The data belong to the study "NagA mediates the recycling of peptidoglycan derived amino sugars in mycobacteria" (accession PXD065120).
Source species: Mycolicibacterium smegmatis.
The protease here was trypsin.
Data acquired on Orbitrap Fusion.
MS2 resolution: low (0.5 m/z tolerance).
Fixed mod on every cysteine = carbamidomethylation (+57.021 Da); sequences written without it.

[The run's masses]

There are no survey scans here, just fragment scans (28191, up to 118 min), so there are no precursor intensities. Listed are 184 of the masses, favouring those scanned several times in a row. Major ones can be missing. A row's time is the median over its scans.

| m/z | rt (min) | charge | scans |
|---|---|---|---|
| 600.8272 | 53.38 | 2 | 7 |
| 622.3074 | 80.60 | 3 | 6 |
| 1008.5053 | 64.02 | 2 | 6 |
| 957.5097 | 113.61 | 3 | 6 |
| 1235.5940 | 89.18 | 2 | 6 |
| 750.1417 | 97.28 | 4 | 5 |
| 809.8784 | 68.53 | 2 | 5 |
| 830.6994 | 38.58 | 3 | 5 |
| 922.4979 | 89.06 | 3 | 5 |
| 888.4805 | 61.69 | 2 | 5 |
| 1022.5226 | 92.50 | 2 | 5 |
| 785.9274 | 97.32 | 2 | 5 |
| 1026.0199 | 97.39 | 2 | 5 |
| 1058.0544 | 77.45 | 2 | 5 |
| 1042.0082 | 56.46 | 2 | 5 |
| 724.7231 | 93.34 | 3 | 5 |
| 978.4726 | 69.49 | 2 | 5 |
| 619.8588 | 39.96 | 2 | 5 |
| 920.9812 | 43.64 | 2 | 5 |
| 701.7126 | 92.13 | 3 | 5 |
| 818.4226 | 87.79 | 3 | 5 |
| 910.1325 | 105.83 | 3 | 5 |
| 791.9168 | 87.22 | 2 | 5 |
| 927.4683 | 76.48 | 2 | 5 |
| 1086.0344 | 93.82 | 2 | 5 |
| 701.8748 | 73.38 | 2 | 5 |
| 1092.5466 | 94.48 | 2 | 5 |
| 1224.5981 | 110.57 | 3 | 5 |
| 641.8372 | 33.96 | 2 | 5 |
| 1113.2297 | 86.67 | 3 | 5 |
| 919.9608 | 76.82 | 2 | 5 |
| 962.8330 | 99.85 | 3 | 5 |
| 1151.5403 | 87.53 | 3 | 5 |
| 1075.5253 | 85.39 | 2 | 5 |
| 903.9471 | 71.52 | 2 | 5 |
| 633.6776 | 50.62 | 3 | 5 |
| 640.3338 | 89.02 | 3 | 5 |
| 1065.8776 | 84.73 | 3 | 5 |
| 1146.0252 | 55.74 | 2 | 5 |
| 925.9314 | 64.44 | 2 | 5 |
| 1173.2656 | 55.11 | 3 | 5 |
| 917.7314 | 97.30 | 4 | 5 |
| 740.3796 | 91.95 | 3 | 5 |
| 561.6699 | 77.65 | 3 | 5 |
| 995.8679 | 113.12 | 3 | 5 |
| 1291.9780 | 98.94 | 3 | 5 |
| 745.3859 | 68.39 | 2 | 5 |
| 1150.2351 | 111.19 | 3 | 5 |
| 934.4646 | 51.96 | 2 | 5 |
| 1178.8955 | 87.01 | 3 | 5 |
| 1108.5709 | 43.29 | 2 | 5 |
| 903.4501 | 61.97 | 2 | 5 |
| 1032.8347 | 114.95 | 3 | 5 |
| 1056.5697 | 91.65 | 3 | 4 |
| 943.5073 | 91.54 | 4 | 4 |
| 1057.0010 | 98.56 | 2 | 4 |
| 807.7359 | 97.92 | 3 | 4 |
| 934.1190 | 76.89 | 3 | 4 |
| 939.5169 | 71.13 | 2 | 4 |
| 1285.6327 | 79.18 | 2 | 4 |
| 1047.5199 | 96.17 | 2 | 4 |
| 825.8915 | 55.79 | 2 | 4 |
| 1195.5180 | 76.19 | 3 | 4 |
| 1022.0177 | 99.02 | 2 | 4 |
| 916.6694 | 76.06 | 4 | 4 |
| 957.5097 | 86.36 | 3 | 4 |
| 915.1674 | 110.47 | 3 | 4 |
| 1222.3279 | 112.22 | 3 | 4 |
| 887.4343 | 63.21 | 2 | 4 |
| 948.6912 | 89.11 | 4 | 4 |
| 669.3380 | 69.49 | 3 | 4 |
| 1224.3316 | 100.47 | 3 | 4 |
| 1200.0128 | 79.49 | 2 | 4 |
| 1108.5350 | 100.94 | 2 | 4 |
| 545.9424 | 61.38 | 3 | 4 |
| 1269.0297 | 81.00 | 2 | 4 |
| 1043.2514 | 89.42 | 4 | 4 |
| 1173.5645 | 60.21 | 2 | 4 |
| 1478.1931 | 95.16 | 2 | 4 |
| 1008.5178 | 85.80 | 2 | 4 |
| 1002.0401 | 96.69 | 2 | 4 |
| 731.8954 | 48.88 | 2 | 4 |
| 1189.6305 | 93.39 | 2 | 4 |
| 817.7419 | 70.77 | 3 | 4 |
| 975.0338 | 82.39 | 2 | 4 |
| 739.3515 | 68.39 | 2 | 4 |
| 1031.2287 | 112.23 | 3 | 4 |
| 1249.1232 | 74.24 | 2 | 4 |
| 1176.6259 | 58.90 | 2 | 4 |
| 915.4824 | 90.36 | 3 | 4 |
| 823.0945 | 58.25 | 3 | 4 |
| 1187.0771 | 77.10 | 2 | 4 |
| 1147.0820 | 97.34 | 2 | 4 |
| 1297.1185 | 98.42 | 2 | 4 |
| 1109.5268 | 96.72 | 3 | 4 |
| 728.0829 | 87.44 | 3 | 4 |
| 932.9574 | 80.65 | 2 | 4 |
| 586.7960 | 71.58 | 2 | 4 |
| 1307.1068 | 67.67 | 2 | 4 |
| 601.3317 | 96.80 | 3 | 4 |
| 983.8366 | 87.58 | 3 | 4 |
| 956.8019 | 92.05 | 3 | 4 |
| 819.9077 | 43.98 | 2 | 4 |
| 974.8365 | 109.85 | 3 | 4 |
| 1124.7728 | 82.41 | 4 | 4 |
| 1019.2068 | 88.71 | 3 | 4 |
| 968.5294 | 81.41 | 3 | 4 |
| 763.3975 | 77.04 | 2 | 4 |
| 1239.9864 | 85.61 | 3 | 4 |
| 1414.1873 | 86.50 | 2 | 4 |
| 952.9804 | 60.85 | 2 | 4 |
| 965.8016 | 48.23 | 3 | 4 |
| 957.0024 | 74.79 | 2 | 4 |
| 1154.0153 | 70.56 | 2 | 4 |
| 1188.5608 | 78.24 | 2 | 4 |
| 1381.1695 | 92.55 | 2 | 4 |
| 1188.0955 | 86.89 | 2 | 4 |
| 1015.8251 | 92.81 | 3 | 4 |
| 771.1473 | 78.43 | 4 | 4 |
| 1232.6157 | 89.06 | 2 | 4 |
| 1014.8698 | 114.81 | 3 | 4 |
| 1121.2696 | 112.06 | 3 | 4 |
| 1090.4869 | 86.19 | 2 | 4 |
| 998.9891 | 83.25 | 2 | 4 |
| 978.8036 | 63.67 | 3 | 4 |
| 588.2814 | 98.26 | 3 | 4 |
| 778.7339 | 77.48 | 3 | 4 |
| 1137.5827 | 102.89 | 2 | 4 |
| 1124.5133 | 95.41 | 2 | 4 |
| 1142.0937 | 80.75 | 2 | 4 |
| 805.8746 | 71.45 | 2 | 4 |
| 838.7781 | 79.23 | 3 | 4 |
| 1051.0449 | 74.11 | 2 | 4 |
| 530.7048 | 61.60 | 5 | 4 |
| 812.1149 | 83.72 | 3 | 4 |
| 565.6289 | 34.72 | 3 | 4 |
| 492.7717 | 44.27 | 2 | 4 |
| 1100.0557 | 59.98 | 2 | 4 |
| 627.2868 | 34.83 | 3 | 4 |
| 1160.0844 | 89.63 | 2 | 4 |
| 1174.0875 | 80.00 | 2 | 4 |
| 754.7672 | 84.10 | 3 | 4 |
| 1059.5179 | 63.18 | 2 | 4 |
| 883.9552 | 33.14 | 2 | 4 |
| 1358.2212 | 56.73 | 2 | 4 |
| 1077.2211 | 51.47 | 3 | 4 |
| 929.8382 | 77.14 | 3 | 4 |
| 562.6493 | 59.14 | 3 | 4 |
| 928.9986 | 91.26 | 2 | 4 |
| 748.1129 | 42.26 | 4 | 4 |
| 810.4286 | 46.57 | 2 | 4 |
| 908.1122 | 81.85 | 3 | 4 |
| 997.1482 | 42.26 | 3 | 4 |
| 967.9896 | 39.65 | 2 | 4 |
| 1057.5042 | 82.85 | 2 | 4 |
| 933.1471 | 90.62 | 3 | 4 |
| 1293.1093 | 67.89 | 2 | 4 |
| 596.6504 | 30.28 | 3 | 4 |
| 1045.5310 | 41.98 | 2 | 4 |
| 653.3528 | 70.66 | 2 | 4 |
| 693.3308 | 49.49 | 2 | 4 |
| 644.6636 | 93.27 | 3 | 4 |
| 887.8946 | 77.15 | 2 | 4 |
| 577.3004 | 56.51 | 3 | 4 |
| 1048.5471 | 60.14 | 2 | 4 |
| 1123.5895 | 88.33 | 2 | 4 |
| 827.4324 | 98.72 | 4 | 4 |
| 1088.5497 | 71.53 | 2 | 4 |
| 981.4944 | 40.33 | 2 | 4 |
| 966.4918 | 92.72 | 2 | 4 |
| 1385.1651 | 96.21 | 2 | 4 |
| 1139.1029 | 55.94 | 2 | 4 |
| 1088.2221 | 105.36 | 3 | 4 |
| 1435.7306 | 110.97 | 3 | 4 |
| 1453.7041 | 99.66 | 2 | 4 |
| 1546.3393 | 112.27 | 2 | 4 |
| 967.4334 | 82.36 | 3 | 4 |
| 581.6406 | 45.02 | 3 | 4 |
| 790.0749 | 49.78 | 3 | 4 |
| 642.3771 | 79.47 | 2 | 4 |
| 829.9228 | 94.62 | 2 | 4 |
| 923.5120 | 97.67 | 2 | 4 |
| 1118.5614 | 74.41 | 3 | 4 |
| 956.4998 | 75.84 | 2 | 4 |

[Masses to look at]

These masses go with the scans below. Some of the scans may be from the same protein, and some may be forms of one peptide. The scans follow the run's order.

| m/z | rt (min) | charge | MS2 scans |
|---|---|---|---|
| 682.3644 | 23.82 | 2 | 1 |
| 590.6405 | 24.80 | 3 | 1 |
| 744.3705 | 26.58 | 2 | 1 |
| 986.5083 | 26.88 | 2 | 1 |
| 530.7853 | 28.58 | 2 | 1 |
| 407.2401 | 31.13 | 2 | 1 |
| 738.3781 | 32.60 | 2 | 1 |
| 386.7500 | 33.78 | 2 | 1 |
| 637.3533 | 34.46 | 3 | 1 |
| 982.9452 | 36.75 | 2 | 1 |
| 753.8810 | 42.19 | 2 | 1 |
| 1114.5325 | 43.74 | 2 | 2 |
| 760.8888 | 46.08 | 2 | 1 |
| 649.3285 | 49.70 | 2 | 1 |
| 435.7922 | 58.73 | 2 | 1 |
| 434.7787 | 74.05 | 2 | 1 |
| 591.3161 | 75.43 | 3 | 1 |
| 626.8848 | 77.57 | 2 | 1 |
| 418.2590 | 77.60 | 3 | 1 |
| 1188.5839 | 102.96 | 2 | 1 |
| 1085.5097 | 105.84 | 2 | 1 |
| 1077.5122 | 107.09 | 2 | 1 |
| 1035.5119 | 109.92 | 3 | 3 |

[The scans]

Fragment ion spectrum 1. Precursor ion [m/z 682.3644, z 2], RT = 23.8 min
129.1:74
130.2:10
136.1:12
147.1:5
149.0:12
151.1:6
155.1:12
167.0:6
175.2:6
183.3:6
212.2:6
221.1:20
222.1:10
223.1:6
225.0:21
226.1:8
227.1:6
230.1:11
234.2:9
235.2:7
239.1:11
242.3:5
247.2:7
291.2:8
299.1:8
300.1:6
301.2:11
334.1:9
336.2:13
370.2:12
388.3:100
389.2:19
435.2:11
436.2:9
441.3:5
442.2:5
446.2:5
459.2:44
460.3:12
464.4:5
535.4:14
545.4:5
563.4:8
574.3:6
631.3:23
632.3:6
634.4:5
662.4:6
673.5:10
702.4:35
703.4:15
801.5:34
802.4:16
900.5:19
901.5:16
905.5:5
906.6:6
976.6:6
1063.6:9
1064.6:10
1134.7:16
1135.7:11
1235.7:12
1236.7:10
Sequence: KTAYVVAGDAPGSK (high, 99%)
From: DNA ligase A (ligA, A0QUW7)
Annotation:
m/z 129.1: y1-H2O
m/z 136.1: imm. Y
m/z 147.1: y1
m/z 212.2: b2-H2O
m/z 230.1: b2
m/z 234.2: y2
m/z 291.2: y3
m/z 301.2: b3
m/z 370.2: y4-H2O
m/z 388.3: y4
m/z 389.2: y4 13C
m/z 441.3: y5-H2O
m/z 446.2: b4-H2O
m/z 459.2: y5
m/z 460.3: y5 13C
m/z 464.4: b4
m/z 535.4: a5
m/z 545.4: b5-H2O
m/z 563.4: b5
m/z 574.3: y6
m/z 631.3: y7
m/z 632.3: y7 13C
m/z 634.4: a6
m/z 662.4: b6
m/z 673.5: prec-H2O^2+
m/z 702.4: y8
m/z 703.4: y8 13C
m/z 801.5: y9
m/z 802.4: y9 13C
m/z 900.5: y10
m/z 905.5: b9
m/z 976.6: b10
m/z 1063.6: y11
m/z 1134.7: y12
m/z 1135.7: y12 13C
m/z 1235.7: y13
m/z 1236.7: y13 13C

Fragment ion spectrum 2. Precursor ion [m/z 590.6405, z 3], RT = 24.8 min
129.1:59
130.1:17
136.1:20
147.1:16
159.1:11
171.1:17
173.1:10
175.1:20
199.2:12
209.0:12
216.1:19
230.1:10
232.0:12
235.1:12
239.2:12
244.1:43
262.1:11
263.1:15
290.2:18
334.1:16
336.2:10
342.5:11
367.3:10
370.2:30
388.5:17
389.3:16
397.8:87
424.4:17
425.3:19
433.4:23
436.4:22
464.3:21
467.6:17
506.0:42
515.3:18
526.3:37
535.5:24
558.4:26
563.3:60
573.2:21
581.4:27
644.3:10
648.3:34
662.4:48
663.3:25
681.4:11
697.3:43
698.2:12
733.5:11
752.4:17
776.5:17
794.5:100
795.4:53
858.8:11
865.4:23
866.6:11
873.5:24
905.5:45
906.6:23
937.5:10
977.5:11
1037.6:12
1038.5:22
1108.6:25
Relative to scan 1, the neutral mass is about 406.19 Da heavier. Recurring here: that scan's b2, b4, b5, b6, b9 and y1. Moved by the same mass: scan 1's y3 to 697.3 (y6 here), y4 to 794.5 (y7 here), y5 to 865.4 (y8 here), y7 to 1037.6 (y10 here), y8 to 1108.6 (y11 here).
Sequence: KTAYVVAGDAPGSKYDK (high, 99%)
From: DNA ligase A (ligA, A0QUW7)
Annotation:
m/z 129.1: y1-H2O
m/z 136.1: imm. Y
m/z 147.1: y1
m/z 230.1: b2
m/z 262.1: y2
m/z 367.3: b7^2+
m/z 397.8: y7^2+
m/z 425.3: y3
m/z 433.4: y8^2+
m/z 464.3: b4
m/z 563.3: b5
m/z 644.3: b6-H2O
m/z 662.4: b6
m/z 663.3: b6 13C
m/z 697.3: y6
m/z 698.2: y6 13C
m/z 733.5: b7
m/z 776.5: y7-H2O
m/z 794.5: y7
m/z 795.4: y7 13C
m/z 865.4: y8
m/z 905.5: b9
m/z 906.6: b9 13C
m/z 1037.6: y10
m/z 1108.6: y11

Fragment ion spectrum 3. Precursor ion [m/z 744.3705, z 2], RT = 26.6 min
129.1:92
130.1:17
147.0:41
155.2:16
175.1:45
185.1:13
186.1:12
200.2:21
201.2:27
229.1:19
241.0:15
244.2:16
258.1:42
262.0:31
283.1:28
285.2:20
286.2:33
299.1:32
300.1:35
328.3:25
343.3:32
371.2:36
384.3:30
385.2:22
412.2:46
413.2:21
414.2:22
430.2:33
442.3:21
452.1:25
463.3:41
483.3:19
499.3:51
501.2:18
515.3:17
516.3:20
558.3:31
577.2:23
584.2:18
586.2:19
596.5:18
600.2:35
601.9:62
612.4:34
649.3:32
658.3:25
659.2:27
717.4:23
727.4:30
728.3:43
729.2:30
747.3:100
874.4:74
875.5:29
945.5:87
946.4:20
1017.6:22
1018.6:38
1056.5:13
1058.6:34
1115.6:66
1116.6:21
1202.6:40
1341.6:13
Sequence: GDLSGLAKPGESNDK (high, 99%)
From: ATP/GTP-binding site motif A (MSMEI_4606, I7G5W6)
Annotation:
m/z 129.1: y1-H2O
m/z 147.0: y1
m/z 155.2: b2-H2O
m/z 244.2: y2-H2O
m/z 258.1: a3
m/z 262.0: y2
m/z 286.2: b3
m/z 412.2: b5-H2O
m/z 430.2: b5
m/z 463.3: y4
m/z 515.3: a6
m/z 558.3: y11^2+
m/z 601.9: y12^2+
m/z 649.3: y6
m/z 658.3: y13^2+
m/z 874.4: y8
m/z 875.5: y8 13C
m/z 945.5: y9
m/z 946.4: y9 13C
m/z 1058.6: y10
m/z 1115.6: y11
m/z 1116.6: y11 13C
m/z 1202.6: y12
m/z 1341.6: b14

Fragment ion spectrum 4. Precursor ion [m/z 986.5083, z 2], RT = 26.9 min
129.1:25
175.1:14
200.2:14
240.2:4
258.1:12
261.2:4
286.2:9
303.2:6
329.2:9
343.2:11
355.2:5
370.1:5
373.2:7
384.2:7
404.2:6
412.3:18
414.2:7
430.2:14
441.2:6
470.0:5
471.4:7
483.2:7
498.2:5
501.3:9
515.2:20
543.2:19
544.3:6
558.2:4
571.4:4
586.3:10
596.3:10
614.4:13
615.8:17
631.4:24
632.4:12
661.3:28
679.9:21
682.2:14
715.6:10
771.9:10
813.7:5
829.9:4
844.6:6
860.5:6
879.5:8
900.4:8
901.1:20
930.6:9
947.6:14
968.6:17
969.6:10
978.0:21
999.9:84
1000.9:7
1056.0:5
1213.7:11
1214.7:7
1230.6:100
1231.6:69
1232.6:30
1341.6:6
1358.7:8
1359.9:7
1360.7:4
Relative to scan 3, the neutral mass is about 484.28 Da heavier. Recurring here: that scan's b3, b5 and b14. Moved by the same mass: that scan's y1 to 631.4 (y5 here), y4 to 947.6 (y8 here), y8 to 1358.7 (y12 here).
Sequence: GDLSGLAKPGESNDKVTQR (high, 99%)
From: ATP/GTP-binding site motif A (MSMEI_4606, I7G5W6)
Annotation:
m/z 175.1: y1
m/z 258.1: a3
m/z 286.2: b3
m/z 303.2: y2
m/z 355.2: b4-H2O
m/z 373.2: b4
m/z 404.2: y3
m/z 412.3: b5-H2O
m/z 430.2: b5
m/z 515.2: a6
m/z 586.3: a7
m/z 596.3: b7-H2O
m/z 614.4: b7 or y5-NH3
m/z 615.8: y11^2+
m/z 631.4: y5
m/z 632.4: y5 13C
m/z 679.9: y12^2+
m/z 715.6: y13^2+
m/z 771.9: y14^2+
m/z 860.5: y7
m/z 879.5: b10-NH3
m/z 947.6: y8
m/z 1213.7: y11-NH3
m/z 1214.7: y11-NH3 13C
m/z 1230.6: y11
m/z 1231.6: y11 13C
m/z 1341.6: b14
m/z 1358.7: y12
m/z 1359.9: y12 13C

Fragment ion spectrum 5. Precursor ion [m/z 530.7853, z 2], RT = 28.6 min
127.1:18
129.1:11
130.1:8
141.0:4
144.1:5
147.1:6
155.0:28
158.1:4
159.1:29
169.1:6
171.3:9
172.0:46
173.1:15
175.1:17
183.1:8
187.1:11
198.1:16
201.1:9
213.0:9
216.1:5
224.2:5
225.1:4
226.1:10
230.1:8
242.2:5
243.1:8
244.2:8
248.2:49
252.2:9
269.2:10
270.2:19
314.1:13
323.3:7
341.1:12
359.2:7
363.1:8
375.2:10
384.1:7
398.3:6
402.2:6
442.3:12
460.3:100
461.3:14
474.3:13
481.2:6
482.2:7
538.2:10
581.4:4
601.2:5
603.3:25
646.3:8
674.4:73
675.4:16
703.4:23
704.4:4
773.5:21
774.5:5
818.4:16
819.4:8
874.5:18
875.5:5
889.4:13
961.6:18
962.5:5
Sequence: VSTVAEVAER (high, 99%)
From: DNA ligase A (ligA, A0QUW7)
Annotation:
m/z 158.1: y1-NH3
m/z 159.1: a2
m/z 169.1: b2-H2O
m/z 175.1: y1
m/z 187.1: b2
m/z 270.2: b3-H2O
m/z 359.2: a4
m/z 375.2: y3
m/z 474.3: y4
m/z 481.2: y9^2+
m/z 603.3: y5
m/z 674.4: y6
m/z 675.4: y6 13C
m/z 773.5: y7
m/z 774.5: y7 13C
m/z 874.5: y8
m/z 875.5: y8 13C
m/z 961.6: y9
m/z 962.5: y9 13C

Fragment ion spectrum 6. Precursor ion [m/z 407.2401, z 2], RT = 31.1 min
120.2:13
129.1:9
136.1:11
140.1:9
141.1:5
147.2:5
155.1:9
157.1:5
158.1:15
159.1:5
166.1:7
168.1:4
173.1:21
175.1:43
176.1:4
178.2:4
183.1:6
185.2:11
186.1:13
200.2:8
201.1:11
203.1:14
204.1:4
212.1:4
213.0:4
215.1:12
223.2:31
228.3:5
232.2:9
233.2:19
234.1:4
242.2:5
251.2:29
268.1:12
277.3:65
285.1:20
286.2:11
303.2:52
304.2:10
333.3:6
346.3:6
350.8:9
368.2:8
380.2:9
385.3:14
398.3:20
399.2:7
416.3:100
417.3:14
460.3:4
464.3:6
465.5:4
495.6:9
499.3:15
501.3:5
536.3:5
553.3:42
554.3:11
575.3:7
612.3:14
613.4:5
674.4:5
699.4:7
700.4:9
Sequence: LFHLAGR (high, 99%)
From: DNA ligase A (ligA, A0QUW7)
Annotation:
m/z 120.2: imm. F
m/z 157.1: y1-H2O
m/z 158.1: y1-NH3
m/z 175.1: y1
m/z 215.1: y2-NH3
m/z 232.2: y2
m/z 233.2: a2
m/z 277.3: y5^2+
m/z 285.1: y3-H2O
m/z 303.2: y3
m/z 350.8: y6^2+
m/z 380.2: b3-H2O
m/z 416.3: y4
m/z 417.3: y4 13C
m/z 536.3: y5-NH3
m/z 553.3: y5
m/z 554.3: y5 13C
m/z 700.4: y6

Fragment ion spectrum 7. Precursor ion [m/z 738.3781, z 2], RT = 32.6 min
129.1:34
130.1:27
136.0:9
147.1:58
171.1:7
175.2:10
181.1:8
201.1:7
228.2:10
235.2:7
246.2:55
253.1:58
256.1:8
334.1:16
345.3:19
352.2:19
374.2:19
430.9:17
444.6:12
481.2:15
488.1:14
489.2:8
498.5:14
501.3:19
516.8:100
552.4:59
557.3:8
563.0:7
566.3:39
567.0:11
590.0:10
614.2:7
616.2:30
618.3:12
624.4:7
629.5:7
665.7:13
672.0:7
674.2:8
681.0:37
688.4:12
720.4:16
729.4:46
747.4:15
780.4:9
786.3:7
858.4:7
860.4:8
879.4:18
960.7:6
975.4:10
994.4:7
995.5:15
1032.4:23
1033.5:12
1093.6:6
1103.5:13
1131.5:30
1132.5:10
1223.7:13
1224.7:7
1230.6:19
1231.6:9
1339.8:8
Sequence: HDVEHEIDGVVVK (high, 99%)
From: DNA ligase A (ligA, A0QUW7)
Annotation:
m/z 129.1: y1-H2O
m/z 147.1: y1
m/z 228.2: y2-H2O
m/z 235.2: b2-H2O
m/z 246.2: y2
m/z 253.1: b2
m/z 334.1: b3-H2O
m/z 345.3: y3
m/z 352.2: b3
m/z 374.2: b6^2+
m/z 430.9: b7^2+
m/z 481.2: b4
m/z 498.5: y9^2+
m/z 501.3: y5
m/z 516.8: b9^2+
m/z 557.3: b10-H2O^2+
m/z 563.0: y10^2+
m/z 566.3: b10^2+
m/z 616.2: y6 or b11^2+
m/z 618.3: b5
m/z 747.4: b6
m/z 858.4: y8
m/z 860.4: b7
m/z 975.4: b8
m/z 995.5: y9
m/z 1032.4: b9
m/z 1033.5: b9 13C
m/z 1103.5: a10
m/z 1131.5: b10
m/z 1132.5: b10 13C
m/z 1223.7: y11
m/z 1224.7: y11 13C
m/z 1230.6: b11
m/z 1231.6: b11 13C

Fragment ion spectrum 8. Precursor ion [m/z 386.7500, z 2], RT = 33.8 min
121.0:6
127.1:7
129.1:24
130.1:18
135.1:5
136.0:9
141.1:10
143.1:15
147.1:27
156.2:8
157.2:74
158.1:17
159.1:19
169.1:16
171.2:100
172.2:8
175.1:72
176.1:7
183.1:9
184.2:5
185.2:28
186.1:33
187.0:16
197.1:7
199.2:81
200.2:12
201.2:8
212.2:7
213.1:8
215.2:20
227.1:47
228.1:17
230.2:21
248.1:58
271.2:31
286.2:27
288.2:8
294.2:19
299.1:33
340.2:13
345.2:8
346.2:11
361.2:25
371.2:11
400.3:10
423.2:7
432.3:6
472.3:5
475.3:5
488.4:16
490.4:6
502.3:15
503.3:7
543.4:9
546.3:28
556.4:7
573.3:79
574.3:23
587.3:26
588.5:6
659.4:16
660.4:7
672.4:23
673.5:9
Sequence: LLANLTK (fairly high, 95%)
From: DNA ligase A (ligA, A0QUW7)
Annotation:
m/z 129.1: y1-H2O
m/z 147.1: y1
m/z 199.2: a2
m/z 227.1: b2
m/z 230.2: y2-H2O
m/z 248.1: y2
m/z 361.2: y3
m/z 475.3: y4
m/z 546.3: y5
m/z 659.4: y6
m/z 660.4: y6 13C

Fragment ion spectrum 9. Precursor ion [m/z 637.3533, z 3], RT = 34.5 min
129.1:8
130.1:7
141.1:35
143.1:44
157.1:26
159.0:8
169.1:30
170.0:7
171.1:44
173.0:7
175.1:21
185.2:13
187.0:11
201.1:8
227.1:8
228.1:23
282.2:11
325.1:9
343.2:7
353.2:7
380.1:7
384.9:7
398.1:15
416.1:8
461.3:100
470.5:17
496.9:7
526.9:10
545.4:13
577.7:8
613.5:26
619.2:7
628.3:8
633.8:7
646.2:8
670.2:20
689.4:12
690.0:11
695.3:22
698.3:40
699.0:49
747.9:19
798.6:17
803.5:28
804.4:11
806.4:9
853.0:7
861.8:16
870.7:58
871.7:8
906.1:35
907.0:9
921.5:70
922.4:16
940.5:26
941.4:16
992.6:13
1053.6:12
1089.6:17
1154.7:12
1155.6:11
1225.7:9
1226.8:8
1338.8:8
Sequence: VAGSTVGLATLHNASEVKR (high, 99%)
From: DNA ligase A (ligA, A0QUW7)
Annotation:
m/z 143.1: a2
m/z 157.1: y1-H2O
m/z 171.1: b2
m/z 175.1: y1
m/z 228.1: b3
m/z 343.2: b8^2+
m/z 398.1: b5-H2O
m/z 416.1: b5
m/z 545.4: b12-H2O^2+
m/z 577.7: y10^2+
m/z 613.5: y11^2+
m/z 670.2: y12^2+
m/z 689.4: y6
m/z 698.3: y13^2+
m/z 747.9: y14^2+
m/z 798.6: y15^2+
m/z 803.5: y7
m/z 870.7: y17^2+
m/z 906.1: y18^2+
m/z 940.5: y8
m/z 941.4: y8 13C
m/z 1053.6: y9
m/z 1089.6: b12-H2O
m/z 1154.7: y10
m/z 1155.6: y10 13C
m/z 1225.7: y11
m/z 1226.8: y11 13C
m/z 1338.8: y12

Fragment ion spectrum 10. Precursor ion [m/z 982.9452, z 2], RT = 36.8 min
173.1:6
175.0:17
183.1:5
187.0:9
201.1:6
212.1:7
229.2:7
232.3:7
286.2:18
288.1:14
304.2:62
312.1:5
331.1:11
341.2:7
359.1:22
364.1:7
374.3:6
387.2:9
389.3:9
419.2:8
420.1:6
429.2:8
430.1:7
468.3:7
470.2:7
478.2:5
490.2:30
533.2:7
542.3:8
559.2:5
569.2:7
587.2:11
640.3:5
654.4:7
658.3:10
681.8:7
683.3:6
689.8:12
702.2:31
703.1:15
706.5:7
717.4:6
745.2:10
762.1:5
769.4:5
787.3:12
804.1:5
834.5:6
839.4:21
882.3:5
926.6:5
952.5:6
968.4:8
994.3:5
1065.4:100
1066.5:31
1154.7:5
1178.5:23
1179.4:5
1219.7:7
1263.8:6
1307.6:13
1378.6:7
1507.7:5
Sequence: ATGEVEAELPEHPDADER (high, 99%)
From: DNA ligase A (ligA, A0QUW7)
Annotation:
m/z 173.1: b2
m/z 175.0: y1
m/z 212.1: b3-H2O
m/z 286.2: y2-H2O
m/z 304.2: y2
m/z 331.1: a4
m/z 341.2: b4-H2O
m/z 359.1: b4
m/z 419.2: y3
m/z 490.2: y4
m/z 533.2: y9^2+
m/z 559.2: a6
m/z 569.2: b6-H2O
m/z 587.2: b6
m/z 640.3: b7-H2O
m/z 654.4: y11^2+
m/z 658.3: b7
m/z 689.8: y12^2+
m/z 702.2: y6
m/z 703.1: y6 13C
m/z 745.2: y13-H2O^2+
m/z 769.4: b8-H2O
m/z 787.3: b8
m/z 804.1: y14^2+
m/z 839.4: y7
m/z 882.3: b9-H2O
m/z 968.4: y8
m/z 1065.4: y9
m/z 1066.5: y9 13C
m/z 1178.5: y10
m/z 1179.4: y10 13C
m/z 1307.6: y11
m/z 1378.6: y12
m/z 1507.7: y13

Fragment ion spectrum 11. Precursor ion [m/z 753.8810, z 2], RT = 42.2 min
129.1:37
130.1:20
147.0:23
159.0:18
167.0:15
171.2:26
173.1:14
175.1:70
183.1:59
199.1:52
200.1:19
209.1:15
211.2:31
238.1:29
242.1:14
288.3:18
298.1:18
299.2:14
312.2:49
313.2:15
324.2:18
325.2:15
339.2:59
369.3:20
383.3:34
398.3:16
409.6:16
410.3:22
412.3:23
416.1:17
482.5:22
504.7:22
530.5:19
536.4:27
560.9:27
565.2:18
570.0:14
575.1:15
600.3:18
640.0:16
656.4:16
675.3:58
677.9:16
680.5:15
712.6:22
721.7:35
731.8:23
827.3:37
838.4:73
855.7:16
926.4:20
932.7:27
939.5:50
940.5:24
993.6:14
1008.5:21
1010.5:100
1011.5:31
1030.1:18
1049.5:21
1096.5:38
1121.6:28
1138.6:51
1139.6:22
Sequence: ASPLQATYGQTVDR (high, 99%)
From: ATP/GTP-binding site motif A (MSMEI_4606, I7G5W6)
Annotation:
m/z 159.0: b2
m/z 175.1: y1
m/z 238.1: b3-H2O
m/z 369.3: b4
m/z 570.0: y10^2+
m/z 600.3: y5-H2O
m/z 675.3: y6
m/z 838.4: y7
m/z 939.5: y8
m/z 940.5: y8 13C
m/z 1010.5: y9
m/z 1011.5: y9 13C
m/z 1121.6: y10-NH3
m/z 1138.6: y10
m/z 1139.6: y10 13C

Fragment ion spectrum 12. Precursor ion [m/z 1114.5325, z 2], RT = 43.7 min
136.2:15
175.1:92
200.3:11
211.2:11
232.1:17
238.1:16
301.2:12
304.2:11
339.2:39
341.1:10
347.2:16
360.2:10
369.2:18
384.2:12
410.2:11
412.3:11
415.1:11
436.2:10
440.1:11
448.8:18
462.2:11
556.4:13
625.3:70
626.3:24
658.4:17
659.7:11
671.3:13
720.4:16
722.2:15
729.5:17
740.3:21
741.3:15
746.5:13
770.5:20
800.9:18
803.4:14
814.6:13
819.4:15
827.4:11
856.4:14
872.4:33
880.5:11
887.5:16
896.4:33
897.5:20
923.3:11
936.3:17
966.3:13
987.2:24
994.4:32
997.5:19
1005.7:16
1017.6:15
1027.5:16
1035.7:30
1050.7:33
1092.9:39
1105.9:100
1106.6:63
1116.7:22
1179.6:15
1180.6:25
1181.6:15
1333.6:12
Sequence: ASPLQATYGQTVDRDSAYER (fairly high, 90%)
From: ATP/GTP-binding site motif A (MSMEI_4606, I7G5W6)
Annotation:
m/z 175.1: y1
m/z 238.1: b3-H2O
m/z 304.2: y2
m/z 369.2: b4
m/z 625.3: y5
m/z 626.3: y5 13C
m/z 740.3: y6
m/z 872.4: b9-NH3
m/z 896.4: y7
m/z 897.5: y7 13C
m/z 987.2: y17^2+
m/z 994.4: y8-NH3
m/z 1017.6: b10
m/z 1035.7: y18^2+
m/z 1105.9: prec-H2O^2+

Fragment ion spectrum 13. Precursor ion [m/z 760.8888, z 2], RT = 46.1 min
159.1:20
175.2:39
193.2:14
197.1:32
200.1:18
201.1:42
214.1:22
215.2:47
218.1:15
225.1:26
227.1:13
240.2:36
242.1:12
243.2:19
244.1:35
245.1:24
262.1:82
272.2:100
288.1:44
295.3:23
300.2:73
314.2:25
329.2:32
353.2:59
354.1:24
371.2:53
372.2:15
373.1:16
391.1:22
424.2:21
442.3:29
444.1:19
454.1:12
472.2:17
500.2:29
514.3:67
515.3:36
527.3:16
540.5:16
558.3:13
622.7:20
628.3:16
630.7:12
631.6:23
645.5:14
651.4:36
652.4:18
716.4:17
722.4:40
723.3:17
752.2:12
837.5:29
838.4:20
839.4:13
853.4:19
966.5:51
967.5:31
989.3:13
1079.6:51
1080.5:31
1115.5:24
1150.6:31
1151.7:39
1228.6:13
Sequence: ELQALEDAHPELR (high, 99%)
From: DNA ligase A (ligA, A0QUW7)
Annotation:
m/z 175.2: y1
m/z 215.2: a2
m/z 225.1: b2-H2O
m/z 243.2: b2
m/z 288.1: y2
m/z 353.2: b3-H2O
m/z 371.2: b3
m/z 372.2: b3 13C
m/z 424.2: b4-H2O
m/z 442.3: b4
m/z 514.3: y4
m/z 527.3: a5
m/z 540.5: y9^2+
m/z 651.4: y5
m/z 652.4: y5 13C
m/z 722.4: y6
m/z 723.3: y6 13C
m/z 752.2: prec-H2O^2+
m/z 837.5: y7
m/z 838.4: y7 13C
m/z 853.4: b8-NH3
m/z 966.5: y8
m/z 967.5: y8 13C
m/z 1079.6: y9
m/z 1080.5: y9 13C
m/z 1150.6: y10

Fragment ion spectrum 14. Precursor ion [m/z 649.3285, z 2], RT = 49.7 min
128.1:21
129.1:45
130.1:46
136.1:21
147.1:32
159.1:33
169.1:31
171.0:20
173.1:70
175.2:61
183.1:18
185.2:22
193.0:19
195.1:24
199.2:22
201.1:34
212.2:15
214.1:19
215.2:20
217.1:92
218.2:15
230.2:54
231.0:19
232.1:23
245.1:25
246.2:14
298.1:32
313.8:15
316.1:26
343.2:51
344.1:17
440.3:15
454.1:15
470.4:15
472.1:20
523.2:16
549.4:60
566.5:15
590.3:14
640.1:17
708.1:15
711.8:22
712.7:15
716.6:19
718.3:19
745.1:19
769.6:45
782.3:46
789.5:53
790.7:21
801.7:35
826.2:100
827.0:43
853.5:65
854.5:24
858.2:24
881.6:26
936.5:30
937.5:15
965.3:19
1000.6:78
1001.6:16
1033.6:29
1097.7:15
Sequence: VTPFAYM(ox)EPVK (high, 99%)
From: DNA ligase A (ligA, A0QUW7)
Annotation:
m/z 129.1: y1-H2O
m/z 136.1: imm. Y
m/z 147.1: y1
m/z 173.1: a2
m/z 183.1: b2-H2O
m/z 201.1: b2
m/z 298.1: b3
m/z 343.2: y3
m/z 472.1: y4
m/z 549.4: y9^2+
m/z 640.1: prec-H2O^2+
m/z 782.3: y6
m/z 826.2: b7
m/z 827.0: b7 13C
m/z 853.5: y7
m/z 854.5: y7 13C
m/z 1000.6: y8
m/z 1001.6: y8 13C
m/z 1097.7: y9

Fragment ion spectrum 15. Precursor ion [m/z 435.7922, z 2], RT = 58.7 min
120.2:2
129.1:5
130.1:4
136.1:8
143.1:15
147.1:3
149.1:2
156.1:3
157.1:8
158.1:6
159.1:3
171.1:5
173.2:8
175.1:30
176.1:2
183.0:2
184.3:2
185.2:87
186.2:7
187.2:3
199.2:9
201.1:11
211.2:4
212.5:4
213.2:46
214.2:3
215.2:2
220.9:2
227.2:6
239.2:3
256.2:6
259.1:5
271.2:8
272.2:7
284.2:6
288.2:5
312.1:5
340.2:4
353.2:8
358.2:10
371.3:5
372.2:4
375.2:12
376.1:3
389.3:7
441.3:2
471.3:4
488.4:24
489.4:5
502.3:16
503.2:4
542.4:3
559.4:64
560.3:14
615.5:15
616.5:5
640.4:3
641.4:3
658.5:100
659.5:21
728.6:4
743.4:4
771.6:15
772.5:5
Sequence: VLVALSIR (high, 99%)
From: DNA ligase A (ligA, A0QUW7)
Annotation:
m/z 157.1: y1-H2O
m/z 175.1: y1
m/z 185.2: a2
m/z 213.2: b2
m/z 271.2: y2-NH3 or y5-H2O^2+
m/z 284.2: a3
m/z 288.2: y2
m/z 358.2: y3-NH3
m/z 375.2: y3
m/z 376.1: y3 13C
m/z 471.3: y4-NH3
m/z 488.4: y4
m/z 489.4: y4 13C
m/z 542.4: y5-NH3
m/z 559.4: y5
m/z 560.3: y5 13C
m/z 640.4: y6-H2O
m/z 658.5: y6
m/z 659.5: y6 13C
m/z 771.6: y7
m/z 772.5: y7 13C

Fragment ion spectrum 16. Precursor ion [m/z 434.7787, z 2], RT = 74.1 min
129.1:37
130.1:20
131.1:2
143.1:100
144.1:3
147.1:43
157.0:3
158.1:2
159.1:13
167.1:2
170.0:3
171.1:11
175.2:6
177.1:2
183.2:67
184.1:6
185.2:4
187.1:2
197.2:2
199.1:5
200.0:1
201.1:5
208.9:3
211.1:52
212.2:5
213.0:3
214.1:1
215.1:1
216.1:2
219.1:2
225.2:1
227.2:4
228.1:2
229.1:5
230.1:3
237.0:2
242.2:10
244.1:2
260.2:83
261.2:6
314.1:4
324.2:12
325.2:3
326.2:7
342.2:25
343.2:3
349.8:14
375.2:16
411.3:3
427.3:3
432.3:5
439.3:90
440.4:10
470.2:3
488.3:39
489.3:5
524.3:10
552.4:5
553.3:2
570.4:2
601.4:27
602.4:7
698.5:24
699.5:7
Sequence: GLPLLDIK (high, 99%)
From: ATP/GTP-binding site motif A (MSMEI_4606, I7G5W6)
Annotation:
m/z 129.1: y1-H2O
m/z 143.1: a2
m/z 147.1: y1
m/z 171.1: b2
m/z 242.2: y2-H2O
m/z 260.2: y2
m/z 349.8: y6^2+
m/z 375.2: y3
m/z 470.2: y4-H2O
m/z 488.3: y4
m/z 489.3: y4 13C
m/z 601.4: y5
m/z 602.4: y5 13C
m/z 698.5: y6
m/z 699.5: y6 13C

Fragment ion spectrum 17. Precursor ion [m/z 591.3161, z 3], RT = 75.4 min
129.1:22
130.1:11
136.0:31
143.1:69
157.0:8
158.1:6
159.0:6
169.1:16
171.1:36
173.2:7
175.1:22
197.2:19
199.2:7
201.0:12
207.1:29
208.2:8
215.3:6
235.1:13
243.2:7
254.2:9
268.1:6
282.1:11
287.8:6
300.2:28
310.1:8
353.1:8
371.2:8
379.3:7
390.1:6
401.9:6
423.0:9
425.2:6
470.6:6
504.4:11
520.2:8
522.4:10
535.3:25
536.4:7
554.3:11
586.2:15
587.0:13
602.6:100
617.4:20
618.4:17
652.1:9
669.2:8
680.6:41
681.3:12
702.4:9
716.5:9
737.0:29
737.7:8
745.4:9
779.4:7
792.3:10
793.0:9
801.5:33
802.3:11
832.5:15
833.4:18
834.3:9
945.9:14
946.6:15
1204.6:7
Sequence: AVELGVPVLDEDGFRR (high, 99%)
From: DNA ligase A (ligA, A0QUW7)
Annotation:
m/z 143.1: a2
m/z 157.0: y1-H2O
m/z 171.1: b2
m/z 175.1: y1
m/z 268.1: y4^2+
m/z 282.1: b3-H2O
m/z 300.2: b3
m/z 390.1: y6^2+
m/z 401.9: y10^3+
m/z 504.4: y8^2+
m/z 535.3: y4
m/z 536.4: y4 13C
m/z 602.6: y10^2+
m/z 652.1: y11^2+
m/z 680.6: y12^2+
m/z 737.0: y13^2+
m/z 779.4: y6
m/z 801.5: y14^2+

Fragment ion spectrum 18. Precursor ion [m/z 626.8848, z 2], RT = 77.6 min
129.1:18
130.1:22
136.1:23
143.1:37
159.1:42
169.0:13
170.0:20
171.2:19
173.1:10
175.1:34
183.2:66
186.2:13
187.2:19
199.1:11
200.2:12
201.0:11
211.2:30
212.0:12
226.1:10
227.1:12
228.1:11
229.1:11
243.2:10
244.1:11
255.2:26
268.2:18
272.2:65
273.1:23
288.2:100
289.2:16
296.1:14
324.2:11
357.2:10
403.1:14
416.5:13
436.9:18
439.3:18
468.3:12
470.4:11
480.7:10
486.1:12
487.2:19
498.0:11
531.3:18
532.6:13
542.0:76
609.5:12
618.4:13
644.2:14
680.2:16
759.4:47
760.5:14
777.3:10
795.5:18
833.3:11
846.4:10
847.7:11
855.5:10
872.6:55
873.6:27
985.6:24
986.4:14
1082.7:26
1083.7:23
Compared with scan 16, this peptide measures about 384.21 Da heavier. Recurring here: that scan's b2. Moved by the same mass: that scan's y1 to 531.3 (y4 here), y3 to 759.4 (y6 here), y4 to 872.6 (y7 here), y5 to 985.6 (y8 here), y6 to 1082.7 (y9 here).
Sequence: GLPLLDIKDLR (high, 99%)
From: ATP/GTP-binding site motif A (MSMEI_4606, I7G5W6)
Annotation:
m/z 143.1: a2
m/z 171.2: b2
m/z 175.1: y1
m/z 268.2: b3
m/z 288.2: y2
m/z 403.1: y3
m/z 436.9: y7^2+
m/z 531.3: y4
m/z 542.0: y9^2+
m/z 759.4: y6
m/z 760.5: y6 13C
m/z 855.5: y7-NH3
m/z 872.6: y7
m/z 873.6: y7 13C
m/z 985.6: y8
m/z 986.4: y8 13C
m/z 1082.7: y9

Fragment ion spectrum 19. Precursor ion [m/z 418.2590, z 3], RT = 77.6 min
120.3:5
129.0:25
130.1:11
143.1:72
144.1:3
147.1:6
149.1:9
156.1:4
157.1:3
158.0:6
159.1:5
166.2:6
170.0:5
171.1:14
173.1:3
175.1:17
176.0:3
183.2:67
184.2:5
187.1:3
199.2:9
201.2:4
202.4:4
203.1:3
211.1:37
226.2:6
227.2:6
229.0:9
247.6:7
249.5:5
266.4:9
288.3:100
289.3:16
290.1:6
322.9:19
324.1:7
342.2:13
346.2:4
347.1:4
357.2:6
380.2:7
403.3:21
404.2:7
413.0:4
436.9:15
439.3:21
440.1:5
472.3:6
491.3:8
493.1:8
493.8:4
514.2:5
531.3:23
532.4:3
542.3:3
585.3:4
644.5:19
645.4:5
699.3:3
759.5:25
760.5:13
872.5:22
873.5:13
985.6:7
Same neutral mass as scan 18, at another charge and at about the same time. Shared peaks include that scan's y1, y2, y3, y4, y6, y7, y7^2+ and y8.
Sequence: GLPLLDIKDLR (high, 99%)
From: ATP/GTP-binding site motif A (MSMEI_4606, I7G5W6)
Annotation:
m/z 143.1: a2
m/z 171.1: b2
m/z 175.1: y1
m/z 247.6: b5^2+
m/z 266.4: y4^2+
m/z 288.3: y2
m/z 322.9: y5^2+
m/z 380.2: y6^2+
m/z 403.3: y3
m/z 404.2: y3 13C
m/z 436.9: y7^2+
m/z 531.3: y4
m/z 532.4: y4 13C
m/z 644.5: y5
m/z 645.4: y5 13C
m/z 759.5: y6
m/z 760.5: y6 13C
m/z 872.5: y7
m/z 873.5: y7 13C
m/z 985.6: y8

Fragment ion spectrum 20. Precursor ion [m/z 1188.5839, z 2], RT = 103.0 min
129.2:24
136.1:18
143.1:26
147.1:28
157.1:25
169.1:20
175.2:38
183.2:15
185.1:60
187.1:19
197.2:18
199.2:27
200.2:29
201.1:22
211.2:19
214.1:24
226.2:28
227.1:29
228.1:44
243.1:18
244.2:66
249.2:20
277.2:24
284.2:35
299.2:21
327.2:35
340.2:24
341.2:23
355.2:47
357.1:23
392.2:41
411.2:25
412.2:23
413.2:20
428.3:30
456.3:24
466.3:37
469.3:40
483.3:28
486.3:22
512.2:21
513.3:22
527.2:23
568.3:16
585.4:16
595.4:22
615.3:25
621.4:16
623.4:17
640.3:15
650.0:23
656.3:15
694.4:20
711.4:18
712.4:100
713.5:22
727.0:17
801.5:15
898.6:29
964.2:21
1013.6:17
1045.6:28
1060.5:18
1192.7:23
Sequence: ALVNLEAEGADTFFGEPELEPK (high, 98%)
From: ATP/GTP-binding site motif A (MSMEI_4606, I7G5W6)
Annotation:
m/z 129.2: y1-H2O
m/z 147.1: y1
m/z 157.1: a2
m/z 185.1: b2
m/z 226.2: y2-H2O
m/z 244.2: y2
m/z 284.2: b3
m/z 355.2: y3-H2O
m/z 469.3: y4-NH3
m/z 483.3: a5
m/z 486.3: y4
m/z 615.3: y5
m/z 623.4: b6-NH3
m/z 640.3: b6
m/z 694.4: b7-NH3 or y6-H2O
m/z 711.4: b7
m/z 712.4: y6
m/z 713.5: y6 13C
m/z 898.6: y8
m/z 1045.6: y9
m/z 1192.7: y10

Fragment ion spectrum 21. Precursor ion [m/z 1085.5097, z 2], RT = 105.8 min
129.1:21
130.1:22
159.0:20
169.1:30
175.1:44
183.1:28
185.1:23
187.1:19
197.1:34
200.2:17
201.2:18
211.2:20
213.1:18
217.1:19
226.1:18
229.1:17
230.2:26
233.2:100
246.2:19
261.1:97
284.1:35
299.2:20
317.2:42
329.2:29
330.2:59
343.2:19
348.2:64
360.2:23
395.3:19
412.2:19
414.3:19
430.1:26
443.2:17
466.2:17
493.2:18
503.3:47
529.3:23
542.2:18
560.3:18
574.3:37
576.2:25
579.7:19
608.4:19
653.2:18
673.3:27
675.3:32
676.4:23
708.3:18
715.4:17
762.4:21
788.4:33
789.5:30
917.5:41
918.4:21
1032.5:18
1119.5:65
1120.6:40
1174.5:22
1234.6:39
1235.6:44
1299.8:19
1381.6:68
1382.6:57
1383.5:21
Sequence: M(ox)LSLDNVFDSDELTAWAAR (high, 99%)
From: DNA ligase A (ligA, A0QUW7)
Annotation:
m/z 159.0: imm. W
m/z 175.1: y1
m/z 229.1: y2-NH3
m/z 233.2: a2
m/z 246.2: y2
m/z 261.1: b2
m/z 299.2: y3-H2O
m/z 317.2: y3
m/z 330.2: b3-H2O
m/z 348.2: b3
m/z 443.2: b4-H2O
m/z 503.3: y4
m/z 560.3: y10^2+
m/z 574.3: y5
m/z 576.2: b5
m/z 673.3: b6-NH3
m/z 675.3: y6
m/z 788.4: y7
m/z 917.5: y8
m/z 1032.5: y9
m/z 1119.5: y10
m/z 1120.6: y10 13C
m/z 1234.6: y11
m/z 1235.6: b11-H2O
m/z 1381.6: y12

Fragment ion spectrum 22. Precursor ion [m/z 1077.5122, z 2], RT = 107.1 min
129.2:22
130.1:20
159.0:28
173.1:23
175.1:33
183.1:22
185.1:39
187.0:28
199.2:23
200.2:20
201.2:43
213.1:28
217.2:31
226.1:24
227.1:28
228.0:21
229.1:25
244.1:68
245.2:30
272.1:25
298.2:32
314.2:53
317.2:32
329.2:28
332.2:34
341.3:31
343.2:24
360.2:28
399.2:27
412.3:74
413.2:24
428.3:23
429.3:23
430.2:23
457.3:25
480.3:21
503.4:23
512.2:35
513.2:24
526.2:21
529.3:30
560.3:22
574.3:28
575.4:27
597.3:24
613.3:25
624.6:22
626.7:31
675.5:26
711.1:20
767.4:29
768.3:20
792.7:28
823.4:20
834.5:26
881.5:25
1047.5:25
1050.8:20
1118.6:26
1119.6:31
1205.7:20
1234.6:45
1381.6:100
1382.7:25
Relative to scan 21, this peptide measures about 16.00 Da lighter. Shared peaks include that scan's y1, y3, y4, y5, y6, y10, y11 and y12. Moved by the same mass: scan 21's b3 to 332.2, b5 to 560.3.
Sequence: MLSLDNVFDSDELTAWAAR (high, 99%)
From: DNA ligase A (ligA, A0QUW7)
Annotation:
m/z 159.0: imm. W
m/z 175.1: y1
m/z 217.2: a2
m/z 227.1: b2-H2O
m/z 229.1: y2-NH3
m/z 314.2: b3-H2O
m/z 317.2: y3
m/z 332.2: b3
m/z 503.4: y4
m/z 560.3: b5
m/z 574.3: y5
m/z 675.5: y6
m/z 1119.6: y10
m/z 1234.6: y11
m/z 1381.6: y12
m/z 1382.7: y12 13C

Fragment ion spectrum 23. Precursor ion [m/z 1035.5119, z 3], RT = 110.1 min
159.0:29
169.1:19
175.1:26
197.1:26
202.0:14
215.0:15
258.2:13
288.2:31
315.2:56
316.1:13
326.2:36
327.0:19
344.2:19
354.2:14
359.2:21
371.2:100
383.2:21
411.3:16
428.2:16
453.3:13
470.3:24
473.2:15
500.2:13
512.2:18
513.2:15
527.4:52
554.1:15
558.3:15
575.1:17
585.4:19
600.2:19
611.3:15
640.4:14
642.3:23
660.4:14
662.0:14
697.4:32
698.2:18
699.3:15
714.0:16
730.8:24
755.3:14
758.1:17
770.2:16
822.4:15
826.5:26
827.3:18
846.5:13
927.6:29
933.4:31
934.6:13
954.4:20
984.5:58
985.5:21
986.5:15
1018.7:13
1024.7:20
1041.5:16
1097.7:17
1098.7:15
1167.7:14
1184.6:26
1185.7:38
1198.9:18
Sequence: AADTGDDWTPTGFPVEFLSLGTEGIGVPVR (fairly high, 90%)
From: ATP/GTP-binding site motif A (MSMEI_4606, I7G5W6)
Annotation:
m/z 159.0: imm. W
m/z 175.1: y1
m/z 258.2: b3
m/z 354.2: y3-NH3
m/z 359.2: b4
m/z 371.2: y3
m/z 453.3: y4-NH3
m/z 470.3: y4
m/z 527.4: y5
m/z 640.4: y6
m/z 697.4: y7
m/z 698.2: y7 13C
m/z 826.5: y8
m/z 927.6: y9
m/z 933.4: b9
m/z 984.5: y10
m/z 985.5: y10 13C
m/z 1097.7: y11
m/z 1098.7: y11 13C
m/z 1184.6: y12

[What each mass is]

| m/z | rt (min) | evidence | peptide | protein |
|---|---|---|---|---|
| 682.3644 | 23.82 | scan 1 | KTAYVVAGDAPGSK | ligA |
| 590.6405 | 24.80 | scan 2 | KTAYVVAGDAPGSKYDK | ligA |
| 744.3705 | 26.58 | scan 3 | GDLSGLAKPGESNDK | ATP/GTP-binding site motif A (I7G5W6) |
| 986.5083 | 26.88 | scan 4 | GDLSGLAKPGESNDKVTQR | ATP/GTP-binding site motif A (I7G5W6) |
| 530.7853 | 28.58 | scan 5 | VSTVAEVAER | ligA |
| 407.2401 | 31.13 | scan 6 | LFHLAGR | ligA |
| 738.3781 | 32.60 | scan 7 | HDVEHEIDGVVVK | ligA |
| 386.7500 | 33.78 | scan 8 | LLANLTK | ligA |
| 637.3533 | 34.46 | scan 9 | VAGSTVGLATLHNASEVKR | ligA |
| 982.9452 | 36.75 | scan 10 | ATGEVEAELPEHPDADER | ligA |
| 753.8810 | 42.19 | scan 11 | ASPLQATYGQTVDR | ATP/GTP-binding site motif A (I7G5W6) |
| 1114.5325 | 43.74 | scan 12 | ASPLQATYGQTVDRDSAYER | ATP/GTP-binding site motif A (I7G5W6) |
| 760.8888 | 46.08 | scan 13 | ELQALEDAHPELR | ligA |
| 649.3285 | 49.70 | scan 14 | VTPFAYM(ox)EPVK | ligA |
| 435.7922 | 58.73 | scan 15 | VLVALSIR | ligA |
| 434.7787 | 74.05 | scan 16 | GLPLLDIK | ATP/GTP-binding site motif A (I7G5W6) |
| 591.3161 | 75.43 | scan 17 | AVELGVPVLDEDGFRR | ligA |
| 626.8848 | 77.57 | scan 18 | GLPLLDIKDLR | ATP/GTP-binding site motif A (I7G5W6) |
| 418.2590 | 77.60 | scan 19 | GLPLLDIKDLR | ATP/GTP-binding site motif A (I7G5W6) |
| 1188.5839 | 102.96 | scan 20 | ALVNLEAEGADTFFGEPELEPK | ATP/GTP-binding site motif A (I7G5W6) |
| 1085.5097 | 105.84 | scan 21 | M(ox)LSLDNVFDSDELTAWAAR | ligA |
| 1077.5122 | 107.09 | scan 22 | MLSLDNVFDSDELTAWAAR | ligA |
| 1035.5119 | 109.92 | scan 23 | AADTGDDWTPTGFPVEFLSLGTEGIGVPVR | ATP/GTP-binding site motif A (I7G5W6) |

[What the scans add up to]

- Scans 1, 2, 5, 6, 7, 8, 9, 10, 13, 14, 15, 17, 21 and 22: 13 peptides of DNA ligase A (ligA, A0QUW7). These scans cover residues 5-22, 58-70, 97-115, 278-287, 296-308, 355-384, 459-465, 521-527, 536-543 and 657-689 of its 701 residues.
- Scans 3, 4, 11, 12, 16, 18, 19, 20 and 23: 8 peptides of ATP/GTP-binding site motif A (MSMEI_4606, I7G5W6). These scans cover residues 173-221, 257-267, 299-320 and 514-533 of its 609 residues.